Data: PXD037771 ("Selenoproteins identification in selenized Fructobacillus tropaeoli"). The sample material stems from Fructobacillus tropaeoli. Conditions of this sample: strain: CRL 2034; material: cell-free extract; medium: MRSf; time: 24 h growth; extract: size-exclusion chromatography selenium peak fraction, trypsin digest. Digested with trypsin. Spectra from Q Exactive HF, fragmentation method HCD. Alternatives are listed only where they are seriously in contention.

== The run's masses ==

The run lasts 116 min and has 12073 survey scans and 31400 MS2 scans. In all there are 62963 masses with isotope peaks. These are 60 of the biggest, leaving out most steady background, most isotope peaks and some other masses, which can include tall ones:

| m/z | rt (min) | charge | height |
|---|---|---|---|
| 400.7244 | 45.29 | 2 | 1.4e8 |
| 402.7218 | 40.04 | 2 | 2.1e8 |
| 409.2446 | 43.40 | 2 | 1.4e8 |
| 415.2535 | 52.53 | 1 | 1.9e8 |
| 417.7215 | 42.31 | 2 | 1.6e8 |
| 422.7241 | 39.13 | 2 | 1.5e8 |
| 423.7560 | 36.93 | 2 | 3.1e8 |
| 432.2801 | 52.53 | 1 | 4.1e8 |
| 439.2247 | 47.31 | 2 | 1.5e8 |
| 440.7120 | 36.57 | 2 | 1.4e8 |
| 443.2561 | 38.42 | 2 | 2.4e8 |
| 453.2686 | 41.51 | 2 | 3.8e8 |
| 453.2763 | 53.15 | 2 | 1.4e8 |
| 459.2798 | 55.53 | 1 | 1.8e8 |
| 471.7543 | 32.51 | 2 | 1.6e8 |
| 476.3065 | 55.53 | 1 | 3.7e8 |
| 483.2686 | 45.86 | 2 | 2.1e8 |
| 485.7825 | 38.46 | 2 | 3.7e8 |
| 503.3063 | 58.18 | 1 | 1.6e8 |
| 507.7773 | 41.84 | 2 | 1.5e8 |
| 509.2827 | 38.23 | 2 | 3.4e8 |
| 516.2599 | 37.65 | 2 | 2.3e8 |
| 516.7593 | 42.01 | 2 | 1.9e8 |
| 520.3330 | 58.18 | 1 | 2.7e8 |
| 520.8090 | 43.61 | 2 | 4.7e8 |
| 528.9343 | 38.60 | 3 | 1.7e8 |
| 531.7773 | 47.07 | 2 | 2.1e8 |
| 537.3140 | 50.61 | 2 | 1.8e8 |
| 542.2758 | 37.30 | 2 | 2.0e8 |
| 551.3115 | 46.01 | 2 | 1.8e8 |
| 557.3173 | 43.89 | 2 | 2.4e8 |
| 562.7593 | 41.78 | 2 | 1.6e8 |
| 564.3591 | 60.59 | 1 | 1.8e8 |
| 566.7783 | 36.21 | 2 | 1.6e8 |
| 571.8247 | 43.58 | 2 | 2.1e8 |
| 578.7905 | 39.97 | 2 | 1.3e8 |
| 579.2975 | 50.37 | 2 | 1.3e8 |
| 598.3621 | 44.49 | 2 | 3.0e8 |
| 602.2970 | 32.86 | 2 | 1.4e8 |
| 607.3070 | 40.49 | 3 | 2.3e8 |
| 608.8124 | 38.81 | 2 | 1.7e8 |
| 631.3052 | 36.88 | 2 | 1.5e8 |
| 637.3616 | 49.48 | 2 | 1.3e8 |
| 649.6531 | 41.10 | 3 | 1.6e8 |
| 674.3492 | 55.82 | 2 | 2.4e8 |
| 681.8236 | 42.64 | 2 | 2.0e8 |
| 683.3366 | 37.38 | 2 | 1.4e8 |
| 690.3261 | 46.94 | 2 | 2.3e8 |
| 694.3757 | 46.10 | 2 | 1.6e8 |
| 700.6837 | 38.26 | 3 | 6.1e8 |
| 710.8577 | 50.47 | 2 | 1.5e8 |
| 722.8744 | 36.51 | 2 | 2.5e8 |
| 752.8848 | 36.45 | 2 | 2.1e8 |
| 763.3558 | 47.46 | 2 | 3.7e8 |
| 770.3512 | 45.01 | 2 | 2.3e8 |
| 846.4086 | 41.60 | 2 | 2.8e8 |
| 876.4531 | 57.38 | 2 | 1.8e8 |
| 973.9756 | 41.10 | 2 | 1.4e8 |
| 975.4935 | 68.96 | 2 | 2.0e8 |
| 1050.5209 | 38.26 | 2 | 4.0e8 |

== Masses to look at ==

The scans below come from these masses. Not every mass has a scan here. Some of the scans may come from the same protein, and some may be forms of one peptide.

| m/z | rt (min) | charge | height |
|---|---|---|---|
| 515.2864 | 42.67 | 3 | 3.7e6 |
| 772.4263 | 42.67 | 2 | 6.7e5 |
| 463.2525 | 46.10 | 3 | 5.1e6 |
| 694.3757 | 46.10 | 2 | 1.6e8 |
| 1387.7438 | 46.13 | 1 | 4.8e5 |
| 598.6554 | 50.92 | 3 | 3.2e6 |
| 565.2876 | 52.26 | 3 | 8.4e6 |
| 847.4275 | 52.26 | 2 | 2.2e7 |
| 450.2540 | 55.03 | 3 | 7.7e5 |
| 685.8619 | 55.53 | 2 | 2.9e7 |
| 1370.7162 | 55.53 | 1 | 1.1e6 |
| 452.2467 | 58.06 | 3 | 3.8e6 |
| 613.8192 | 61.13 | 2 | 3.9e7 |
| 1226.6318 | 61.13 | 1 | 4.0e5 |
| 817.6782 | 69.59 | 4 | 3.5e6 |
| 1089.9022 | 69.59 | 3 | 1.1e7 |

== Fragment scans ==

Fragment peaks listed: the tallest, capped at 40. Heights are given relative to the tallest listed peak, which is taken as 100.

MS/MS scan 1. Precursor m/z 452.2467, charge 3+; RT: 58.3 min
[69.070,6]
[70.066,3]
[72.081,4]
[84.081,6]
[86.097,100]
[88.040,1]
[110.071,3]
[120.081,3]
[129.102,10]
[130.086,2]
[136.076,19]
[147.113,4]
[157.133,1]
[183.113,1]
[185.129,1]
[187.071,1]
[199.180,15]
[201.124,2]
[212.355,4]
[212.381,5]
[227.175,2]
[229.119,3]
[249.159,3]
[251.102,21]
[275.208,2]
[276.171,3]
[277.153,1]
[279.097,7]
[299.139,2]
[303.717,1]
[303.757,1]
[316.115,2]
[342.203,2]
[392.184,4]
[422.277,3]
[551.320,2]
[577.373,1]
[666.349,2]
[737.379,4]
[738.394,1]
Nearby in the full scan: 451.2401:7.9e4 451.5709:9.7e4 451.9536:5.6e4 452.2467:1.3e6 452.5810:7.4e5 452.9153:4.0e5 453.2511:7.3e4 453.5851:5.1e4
Proposed peptide: IIDYLADEFKK, near certain, 99%
Protein: Chaperone protein DnaK (dnaK, A0ABN9YJH5)
Fragment matches:
m/z 86.097: imm. L/I
m/z 251.102: DY-CO internal
m/z 136.076: imm. Y
m/z 199.180: a(2)
m/z 129.102: y(1)-H2O
m/z 279.097: DY internal
m/z 84.081: imm. K-NH3
m/z 392.184: IDY internal
m/z 737.379: y(6)
m/z 147.113: y(1)
m/z 120.081: imm. F
m/z 229.119: ID internal
m/z 249.159: YL-CO internal
m/z 276.171: FK internal
m/z 422.277: y(3)
m/z 666.349: y(5)
m/z 227.175: b(2)
m/z 275.208: y(2)
m/z 130.086: y(1)-NH3
m/z 316.115: ADE internal
m/z 551.320: y(4)
m/z 201.124: ID-CO internal
m/z 342.203: b(3)
m/z 277.153: YL internal
m/z 157.133: LA-CO internal
m/z 187.071: AD internal
m/z 185.129: LA internal
m/z 88.040: imm. D

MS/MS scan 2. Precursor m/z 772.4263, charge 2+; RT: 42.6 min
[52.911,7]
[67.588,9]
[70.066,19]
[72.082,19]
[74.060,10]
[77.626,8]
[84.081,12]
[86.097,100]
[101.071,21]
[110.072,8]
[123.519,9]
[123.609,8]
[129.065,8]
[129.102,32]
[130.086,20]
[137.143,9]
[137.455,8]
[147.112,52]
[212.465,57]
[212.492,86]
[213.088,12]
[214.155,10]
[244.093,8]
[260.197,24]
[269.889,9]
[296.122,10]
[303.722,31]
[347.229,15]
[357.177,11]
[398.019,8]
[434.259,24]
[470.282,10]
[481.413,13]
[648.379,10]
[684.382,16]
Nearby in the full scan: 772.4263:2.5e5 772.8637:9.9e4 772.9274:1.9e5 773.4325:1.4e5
Proposed peptide: RQAITNPDTISSIK, very likely, 90%
Protein: Chaperone protein DnaK (dnaK, A0ABN9YJH5)
Fragment matches:
m/z 86.097: imm. L/I
m/z 147.112: y(1)
m/z 129.102: y(1)-H2O
m/z 260.197: y(2)
m/z 434.259: y(4)
m/z 101.071: imm. Q
m/z 130.086: y(1)-NH3
m/z 70.066: imm. P
m/z 684.382: b(6)
m/z 347.229: y(3)
m/z 84.081: imm. K-NH3
m/z 74.060: imm. T

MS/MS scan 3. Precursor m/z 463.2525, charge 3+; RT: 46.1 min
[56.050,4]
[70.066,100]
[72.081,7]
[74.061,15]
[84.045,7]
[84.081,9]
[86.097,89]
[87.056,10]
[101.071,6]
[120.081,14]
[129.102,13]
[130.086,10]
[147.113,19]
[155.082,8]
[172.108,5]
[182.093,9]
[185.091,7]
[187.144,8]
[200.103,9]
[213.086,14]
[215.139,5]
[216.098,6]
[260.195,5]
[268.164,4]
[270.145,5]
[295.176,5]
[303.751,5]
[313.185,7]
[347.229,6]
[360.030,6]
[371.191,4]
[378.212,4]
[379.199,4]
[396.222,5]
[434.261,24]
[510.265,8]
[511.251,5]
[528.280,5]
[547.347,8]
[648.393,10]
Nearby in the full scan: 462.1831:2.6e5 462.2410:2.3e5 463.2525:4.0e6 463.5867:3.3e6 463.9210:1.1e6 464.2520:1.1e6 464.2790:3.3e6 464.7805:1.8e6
Relative to scan 2, this peptide measures about 156.10 Da lighter. Shared peaks include scan 2's y(1), y(2), y(3) and y(4). Moved by the same mass: scan 2's b(6) to 528.280 (b(5) here).
Proposed peptide: QAITNPDTISSIK, near certain, 99%
Protein: Chaperone protein DnaK (dnaK, A0ABN9YJH5)
Fragment matches:
m/z 70.066: imm. P
m/z 86.097: imm. L/I
m/z 434.261: y(4)
m/z 147.113: y(1)
m/z 74.061: y(1)^2+
m/z 213.086: PD internal
m/z 129.102: y(1)-H2O
m/z 648.393: y(6)
m/z 130.086: y(1)-NH3
m/z 87.056: imm. N
m/z 84.081: imm. K-NH3
m/z 182.093: b(2)-H2O
m/z 200.103: b(2)
m/z 510.265: b(5)-H2O
m/z 187.144: IT-CO internal
m/z 547.347: y(5)
m/z 313.185: b(3)
m/z 84.045: imm. Q-NH3
m/z 185.091: PD-CO internal
m/z 216.098: TN internal
m/z 347.229: y(3)
m/z 101.071: a(1)
m/z 215.139: IT internal
m/z 528.280: b(5)
m/z 260.195: y(2)
m/z 295.176: b(3)-H2O
m/z 172.108: a(2)
m/z 396.222: b(4)-H2O
m/z 511.251: b(5)-NH3

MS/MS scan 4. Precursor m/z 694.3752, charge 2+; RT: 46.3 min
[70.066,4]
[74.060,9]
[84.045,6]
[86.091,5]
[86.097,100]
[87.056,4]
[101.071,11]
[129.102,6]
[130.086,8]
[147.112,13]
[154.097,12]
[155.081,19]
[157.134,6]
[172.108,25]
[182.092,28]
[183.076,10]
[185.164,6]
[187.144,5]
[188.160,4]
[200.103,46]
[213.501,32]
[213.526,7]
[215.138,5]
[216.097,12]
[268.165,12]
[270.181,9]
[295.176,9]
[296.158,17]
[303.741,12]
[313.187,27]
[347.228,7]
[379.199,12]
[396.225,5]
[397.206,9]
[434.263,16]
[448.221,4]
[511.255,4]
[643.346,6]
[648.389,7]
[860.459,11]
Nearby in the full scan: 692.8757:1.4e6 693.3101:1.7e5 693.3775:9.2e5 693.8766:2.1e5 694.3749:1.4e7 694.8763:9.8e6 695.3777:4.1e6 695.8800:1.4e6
The same neutral mass as scan 3, in a different charge state and at about the same time. The peaks in common include scan 3's b(2), b(3), y(1), y(3), y(4) and y(6).
Proposed peptide: QAITNPDTISSIK, near certain, 99%
Protein: Chaperone protein DnaK (dnaK, A0ABN9YJH5)
Fragment matches:
m/z 86.097: imm. L/I
m/z 200.103: b(2)
m/z 182.092: b(2)-H2O
m/z 313.187: b(3)
m/z 172.108: a(2)
m/z 296.158: b(3)-NH3
m/z 434.263: y(4)
m/z 147.112: y(1)
m/z 216.097: TN internal
m/z 101.071: a(1)
m/z 183.076: b(2)-NH3
m/z 397.206: b(4)-NH3
m/z 74.060: imm. T
m/z 295.176: b(3)-H2O
m/z 130.086: y(1)-NH3
m/z 648.389: y(6)
m/z 347.228: y(3)
m/z 84.045: imm. Q-NH3
m/z 129.102: y(1)-H2O
m/z 215.138: IT internal
m/z 187.144: IT-CO internal
m/z 396.225: b(4)-H2O
m/z 511.255: b(5)-NH3
m/z 87.056: imm. N
m/z 70.066: imm. P

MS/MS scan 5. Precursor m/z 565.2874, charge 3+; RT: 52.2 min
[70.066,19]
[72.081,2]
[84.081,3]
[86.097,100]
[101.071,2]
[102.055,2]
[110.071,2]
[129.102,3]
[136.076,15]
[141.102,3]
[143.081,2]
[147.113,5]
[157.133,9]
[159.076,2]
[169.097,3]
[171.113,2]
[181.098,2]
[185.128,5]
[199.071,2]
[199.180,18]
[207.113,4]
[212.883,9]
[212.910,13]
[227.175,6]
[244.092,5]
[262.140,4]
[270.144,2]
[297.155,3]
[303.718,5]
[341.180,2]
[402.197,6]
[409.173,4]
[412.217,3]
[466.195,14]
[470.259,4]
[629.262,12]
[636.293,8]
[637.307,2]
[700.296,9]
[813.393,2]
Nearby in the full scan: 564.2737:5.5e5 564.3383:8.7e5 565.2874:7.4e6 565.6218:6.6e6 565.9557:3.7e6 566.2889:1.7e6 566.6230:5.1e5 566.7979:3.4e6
Proposed peptide: IINEPTAASLAYGMDK, very likely, 90%
Protein: Chaperone protein DnaK (dnaK, A0ABN9YJH5)
Fragment matches:
m/z 86.097: imm. L/I
m/z 70.066: imm. P
m/z 199.180: a(2)
m/z 136.076: imm. Y
m/z 157.133: LA-CO internal
m/z 227.175: b(2)
m/z 185.128: LA internal
m/z 147.113: y(1)
m/z 244.092: NE internal
m/z 262.140: y(2)
m/z 470.259: b(4)
m/z 129.102: y(1)-H2O
m/z 84.081: imm. K-NH3
m/z 341.180: PTAA internal
m/z 102.055: imm. E
m/z 143.081: AA internal
m/z 270.144: PTA internal
m/z 159.076: AS internal

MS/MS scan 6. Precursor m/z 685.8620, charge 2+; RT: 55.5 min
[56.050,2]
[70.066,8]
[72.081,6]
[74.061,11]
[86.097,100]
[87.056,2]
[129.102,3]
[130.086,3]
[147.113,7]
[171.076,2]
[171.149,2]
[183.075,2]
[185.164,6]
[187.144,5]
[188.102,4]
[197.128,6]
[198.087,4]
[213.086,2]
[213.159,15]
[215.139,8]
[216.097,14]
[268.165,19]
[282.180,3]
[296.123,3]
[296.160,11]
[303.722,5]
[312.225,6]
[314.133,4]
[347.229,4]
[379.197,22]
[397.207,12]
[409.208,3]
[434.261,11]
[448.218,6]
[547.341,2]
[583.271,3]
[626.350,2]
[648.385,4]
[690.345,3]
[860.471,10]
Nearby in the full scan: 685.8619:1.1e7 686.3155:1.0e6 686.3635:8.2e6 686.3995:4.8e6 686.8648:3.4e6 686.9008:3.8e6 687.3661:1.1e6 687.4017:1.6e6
Relative to scan 3, the neutral mass is about 17.03 Da lighter. Shared peaks include that scan's y(1), y(3), y(4), y(5) and y(6). Shifted by that mass: scan 3's b(2) to 183.075, b(3) to 296.160.
Proposed peptide: (pyro)-QAITNPDTISSIK, near certain, 99%
Protein: Chaperone protein DnaK (dnaK, A0ABN9YJH5)
Fragment matches:
m/z 86.097: imm. L/I
m/z 379.197: b(4)-H2O
m/z 268.165: a(3)
m/z 216.097: TN internal
m/z 397.207: b(4)
m/z 296.160: b(3)
m/z 434.261: y(4)
m/z 74.061: imm. T
m/z 860.471: y(8)
m/z 215.139: IT internal
m/z 70.066: imm. P
m/z 147.113: y(1)
m/z 197.128: IT-H2O internal
m/z 187.144: IT-CO internal
m/z 314.133: PDT internal
m/z 188.102: TN-CO internal
m/z 347.229: y(3)
m/z 198.087: TN-H2O internal
m/z 648.385: y(6)
m/z 130.086: y(1)-NH3
m/z 129.102: y(1)-H2O
m/z 296.123: PDT-H2O internal
m/z 213.086: PD internal
m/z 183.075: b(2)
m/z 87.056: imm. N
m/z 547.341: y(5)

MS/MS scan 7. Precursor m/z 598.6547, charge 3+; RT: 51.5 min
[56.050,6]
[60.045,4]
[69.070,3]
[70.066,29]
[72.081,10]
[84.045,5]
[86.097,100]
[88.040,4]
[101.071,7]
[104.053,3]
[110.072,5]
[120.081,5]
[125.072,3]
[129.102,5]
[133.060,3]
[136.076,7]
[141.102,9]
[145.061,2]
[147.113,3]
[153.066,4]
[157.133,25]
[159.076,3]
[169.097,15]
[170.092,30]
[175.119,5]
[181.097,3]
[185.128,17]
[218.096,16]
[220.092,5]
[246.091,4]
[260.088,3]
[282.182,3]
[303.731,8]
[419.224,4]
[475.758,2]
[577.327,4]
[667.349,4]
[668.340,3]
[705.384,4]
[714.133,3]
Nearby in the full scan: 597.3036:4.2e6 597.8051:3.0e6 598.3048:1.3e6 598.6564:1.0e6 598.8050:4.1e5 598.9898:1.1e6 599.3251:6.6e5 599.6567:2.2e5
Proposed peptide: IASGDQGPLHLQTSLTR, toss-up, 40%
Protein: Chaperone protein DnaK (dnaK, A0ABN9YJH5), if the peptide is right
Fragment matches:
m/z 86.097: imm. L/I
m/z 70.066: imm. P
m/z 157.133: a(2)
m/z 185.128: b(2)
m/z 101.071: imm. Q
m/z 84.045: imm. Q-NH3
m/z 175.119: y(1)
m/z 110.072: imm. H
m/z 705.384: y(6)
m/z 577.327: y(5)
m/z 60.045: imm. S
m/z 88.040: imm. D
m/z 260.088: SGD internal
m/z 159.076: AS internal
m/z 145.061: SG internal

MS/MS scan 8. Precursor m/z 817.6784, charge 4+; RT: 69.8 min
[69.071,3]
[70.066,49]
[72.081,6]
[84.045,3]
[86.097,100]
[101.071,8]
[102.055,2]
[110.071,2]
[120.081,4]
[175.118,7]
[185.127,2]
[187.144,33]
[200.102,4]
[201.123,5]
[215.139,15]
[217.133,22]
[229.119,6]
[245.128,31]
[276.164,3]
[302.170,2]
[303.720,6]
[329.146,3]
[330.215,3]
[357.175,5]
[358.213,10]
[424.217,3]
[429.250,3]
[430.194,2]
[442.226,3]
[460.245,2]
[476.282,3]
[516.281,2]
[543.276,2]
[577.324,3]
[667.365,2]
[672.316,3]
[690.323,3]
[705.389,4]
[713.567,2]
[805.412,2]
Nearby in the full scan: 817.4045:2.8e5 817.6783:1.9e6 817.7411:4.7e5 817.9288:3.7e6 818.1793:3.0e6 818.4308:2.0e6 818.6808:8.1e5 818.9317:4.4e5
Proposed peptide: TLSSATEAQIDLPFIASGDQGPLHLQTSLTR, very likely, 90%
Protein: Chaperone protein DnaK (dnaK, A0ABN9YJH5)
Fragment matches:
m/z 86.097: imm. L/I
m/z 70.066: imm. P
m/z 187.144: a(2)
m/z 245.128: PF internal
m/z 217.133: PF-CO internal
m/z 215.139: b(2)
m/z 358.213: LPF internal
m/z 101.071: imm. Q
m/z 175.118: y(1)
m/z 229.119: ID internal
m/z 201.123: LS internal
m/z 357.175: QID internal
m/z 200.102: AQ internal
m/z 120.081: imm. F
m/z 705.389: y(6)
m/z 84.045: imm. E-H2O
m/z 577.324: y(5)
m/z 442.226: b(5)-H2O
m/z 429.250: PFIA internal
m/z 329.146: EAQ internal
m/z 690.323: b(7)
m/z 476.282: y(4)
m/z 672.316: b(7)-H2O
m/z 276.164: y(2)
m/z 430.194: TEAQ internal
m/z 110.071: imm. H
m/z 302.170: b(3)
m/z 543.276: b(6)-H2O
m/z 805.412: y(15)^2+
m/z 460.245: b(5)
m/z 516.281: PFIAS internal
m/z 667.365: y(12)-NH3^2+
m/z 185.127: IA internal
m/z 102.055: imm. E

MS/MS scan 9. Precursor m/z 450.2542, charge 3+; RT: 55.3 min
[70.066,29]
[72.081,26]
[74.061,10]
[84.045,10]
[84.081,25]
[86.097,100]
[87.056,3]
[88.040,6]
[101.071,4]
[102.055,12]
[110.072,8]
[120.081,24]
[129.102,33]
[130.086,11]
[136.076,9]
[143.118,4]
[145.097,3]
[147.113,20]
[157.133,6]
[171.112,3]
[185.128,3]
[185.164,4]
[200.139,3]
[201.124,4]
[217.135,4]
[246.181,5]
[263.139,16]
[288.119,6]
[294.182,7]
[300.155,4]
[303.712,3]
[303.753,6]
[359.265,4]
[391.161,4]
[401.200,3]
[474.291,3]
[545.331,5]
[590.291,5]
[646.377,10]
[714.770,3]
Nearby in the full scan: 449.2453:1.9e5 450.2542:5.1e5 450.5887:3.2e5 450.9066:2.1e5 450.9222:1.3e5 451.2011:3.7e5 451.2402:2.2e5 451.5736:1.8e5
Proposed peptide: AKFNELTADLVK, near certain, 99%
Protein: Chaperone protein DnaK (dnaK, A0ABN9YJH5)
Fragment matches:
m/z 86.097: imm. L/I
m/z 129.102: y(1)-H2O
m/z 72.081: imm. V
m/z 84.081: imm. K-NH3
m/z 120.081: imm. F
m/z 147.113: y(1)
m/z 102.055: imm. E
m/z 130.086: y(1)-NH3
m/z 84.045: imm. E-H2O
m/z 74.061: y(1)^2+
m/z 646.377: y(6)
m/z 88.040: imm. D
m/z 288.119: TAD internal
m/z 590.291: b(5)
m/z 545.331: y(5)
m/z 246.181: y(2)
m/z 391.161: FNE internal
m/z 300.155: ADL internal
m/z 359.265: y(3)
m/z 401.200: LTAD internal
m/z 87.056: imm. N
m/z 474.291: y(4)
m/z 200.139: b(2)

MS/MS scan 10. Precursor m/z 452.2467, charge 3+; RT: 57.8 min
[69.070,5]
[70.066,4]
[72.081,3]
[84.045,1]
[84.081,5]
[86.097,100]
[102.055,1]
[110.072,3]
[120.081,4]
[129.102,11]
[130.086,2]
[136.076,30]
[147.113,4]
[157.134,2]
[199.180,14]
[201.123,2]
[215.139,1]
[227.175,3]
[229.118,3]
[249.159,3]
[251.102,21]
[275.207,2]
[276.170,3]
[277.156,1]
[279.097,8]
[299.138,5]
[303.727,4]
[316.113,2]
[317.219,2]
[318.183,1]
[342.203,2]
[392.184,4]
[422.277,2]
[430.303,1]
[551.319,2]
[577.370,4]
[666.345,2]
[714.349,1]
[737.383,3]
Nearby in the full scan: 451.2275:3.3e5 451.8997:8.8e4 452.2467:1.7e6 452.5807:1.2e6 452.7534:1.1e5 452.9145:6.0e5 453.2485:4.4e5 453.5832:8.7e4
The same precursor as scan 1 and at about the same time. The peaks in common include scan 1's b(2), b(3), y(1), y(2), y(3), y(4), y(5) and y(6).
Proposed peptide: IIDYLADEFKK, near certain, 99%
Protein: Chaperone protein DnaK (dnaK, A0ABN9YJH5)
Fragment matches:
m/z 86.097: imm. L/I
m/z 136.076: imm. Y
m/z 251.102: DY-CO internal
m/z 199.180: a(2)
m/z 129.102: y(1)-H2O
m/z 279.097: DY internal
m/z 84.081: imm. K-NH3
m/z 147.113: y(1)
m/z 120.081: imm. F
m/z 392.184: IDY internal
m/z 737.383: y(6)
m/z 249.159: YL-CO internal
m/z 276.170: FK internal
m/z 227.175: b(2)
m/z 229.118: ID internal
m/z 275.207: y(2)
m/z 130.086: y(1)-NH3
m/z 316.113: ADE internal
m/z 201.123: ID-CO internal
m/z 666.345: y(5)
m/z 342.203: b(3)
m/z 422.277: y(3)
m/z 551.319: y(4)
m/z 277.156: YL internal
m/z 84.045: imm. E-H2O
m/z 102.055: imm. E

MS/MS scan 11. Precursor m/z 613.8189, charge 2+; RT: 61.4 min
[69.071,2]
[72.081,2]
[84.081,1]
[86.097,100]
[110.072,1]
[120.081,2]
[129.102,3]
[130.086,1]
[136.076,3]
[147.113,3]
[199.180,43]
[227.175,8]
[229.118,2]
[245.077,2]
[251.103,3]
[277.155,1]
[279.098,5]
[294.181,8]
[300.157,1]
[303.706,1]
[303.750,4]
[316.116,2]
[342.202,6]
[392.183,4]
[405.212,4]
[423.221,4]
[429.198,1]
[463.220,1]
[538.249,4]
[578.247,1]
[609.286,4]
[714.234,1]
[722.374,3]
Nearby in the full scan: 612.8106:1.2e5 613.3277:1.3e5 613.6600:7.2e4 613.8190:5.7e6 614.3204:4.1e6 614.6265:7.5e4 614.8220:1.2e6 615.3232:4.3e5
Compared with scan 1, the neutral mass is about 128.10 Da lighter. Recurring here: that scan's b(2), b(3) and y(1). Moved by the same mass: scan 1's y(3) to 294.181 (y(2) here), y(4) to 423.221 (y(3) here), y(5) to 538.249 (y(4) here), y(6) to 609.286 (y(5) here).
Proposed peptide: IIDYLADEFK, near certain, 99%
Protein: Chaperone protein DnaK (dnaK, A0ABN9YJH5)
Fragment matches:
m/z 86.097: imm. L/I
m/z 199.180: a(2)
m/z 227.175: b(2)
m/z 294.181: y(2)
m/z 342.202: b(3)
m/z 279.098: DY internal
m/z 392.183: IDY internal
m/z 609.286: y(5)
m/z 405.212: y(3)-H2O
m/z 423.221: y(3)
m/z 538.249: y(4)
m/z 136.076: imm. Y
m/z 129.102: y(1)-H2O
m/z 147.113: y(1)
m/z 722.374: y(6)
m/z 251.103: DY-CO internal
m/z 229.118: ID internal
m/z 120.081: imm. F
m/z 245.077: DE internal
m/z 463.220: DYLA internal
m/z 130.086: y(1)-NH3
m/z 429.198: LADE internal
m/z 277.155: y(2)-NH3
m/z 300.157: LAD internal
m/z 84.081: imm. K-NH3

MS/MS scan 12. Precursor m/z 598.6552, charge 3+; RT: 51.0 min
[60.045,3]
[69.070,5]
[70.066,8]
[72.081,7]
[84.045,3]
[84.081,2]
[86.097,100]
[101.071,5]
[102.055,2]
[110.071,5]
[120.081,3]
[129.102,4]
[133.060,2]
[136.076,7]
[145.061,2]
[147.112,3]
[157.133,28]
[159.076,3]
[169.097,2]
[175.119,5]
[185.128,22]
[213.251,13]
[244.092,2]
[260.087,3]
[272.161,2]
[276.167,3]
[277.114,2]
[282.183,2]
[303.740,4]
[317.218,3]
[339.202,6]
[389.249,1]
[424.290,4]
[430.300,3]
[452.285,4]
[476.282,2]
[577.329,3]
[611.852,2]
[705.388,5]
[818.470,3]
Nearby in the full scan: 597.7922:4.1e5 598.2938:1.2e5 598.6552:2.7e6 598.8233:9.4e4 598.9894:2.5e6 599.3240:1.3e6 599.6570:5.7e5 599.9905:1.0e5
Against scan 8, this peptide measures about 1473.74 Da lighter. Recurring here: scan 8's y(1), y(2), y(4), y(5) and y(6).
Proposed peptide: IASGDQGPLHLQTSLTR, near certain, 99%
Protein: Chaperone protein DnaK (dnaK, A0ABN9YJH5)
Fragment matches:
m/z 86.097: imm. L/I
m/z 157.133: a(2)
m/z 185.128: b(2)
m/z 70.066: imm. P
m/z 175.119: y(1)
m/z 110.071: imm. H
m/z 101.071: imm. Q
m/z 705.388: y(6)
m/z 84.045: imm. Q-NH3
m/z 577.329: y(5)
m/z 260.087: SGD internal
m/z 159.076: AS internal
m/z 60.045: imm. S
m/z 818.470: y(7)
m/z 276.167: y(2)
m/z 476.282: y(4)
m/z 611.852: y(11)^2+
m/z 145.061: SG internal
m/z 272.161: b(3)
m/z 244.092: DQ internal
m/z 389.249: y(3)

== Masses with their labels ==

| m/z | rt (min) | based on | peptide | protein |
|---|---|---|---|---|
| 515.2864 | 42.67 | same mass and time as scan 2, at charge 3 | RQAITNPDTISSIK | dnaK |
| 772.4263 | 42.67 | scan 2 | RQAITNPDTISSIK | dnaK |
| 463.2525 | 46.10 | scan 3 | QAITNPDTISSIK | dnaK |
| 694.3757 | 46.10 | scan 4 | QAITNPDTISSIK | dnaK |
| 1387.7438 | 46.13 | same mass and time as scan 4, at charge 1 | QAITNPDTISSIK | dnaK |
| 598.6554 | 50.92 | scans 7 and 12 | IASGDQGPLHLQTSLTR | dnaK |
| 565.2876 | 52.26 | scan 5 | IINEPTAASLAYGMDK | dnaK |
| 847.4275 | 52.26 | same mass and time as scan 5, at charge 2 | IINEPTAASLAYGMDK | dnaK |
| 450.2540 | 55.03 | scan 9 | AKFNELTADLVK | dnaK |
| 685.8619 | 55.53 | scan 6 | (pyro)-QAITNPDTISSIK | dnaK |
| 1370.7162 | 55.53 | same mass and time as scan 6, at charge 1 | (pyro)-QAITNPDTISSIK | dnaK |
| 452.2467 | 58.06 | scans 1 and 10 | IIDYLADEFKK | dnaK |
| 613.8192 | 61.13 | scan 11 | IIDYLADEFK | dnaK |
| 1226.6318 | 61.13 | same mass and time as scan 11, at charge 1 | IIDYLADEFK | dnaK |
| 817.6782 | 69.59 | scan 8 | TLSSATEAQIDLPFIASGDQGPLHLQTSLTR | dnaK |
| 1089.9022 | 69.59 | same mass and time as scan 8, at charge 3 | TLSSATEAQIDLPFIASGDQGPLHLQTSLTR | dnaK |

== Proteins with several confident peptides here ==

- Scans 1, 2, 3, 4, 5, 6, 8, 9, 10, 11 and 12: 8 peptides of Chaperone protein DnaK (dnaK, A0ABN9YJH5). These scans cover residues 55-68, 143-158, 207-217 and 243-285 of its 615 residues. Scan 7 may belong here too.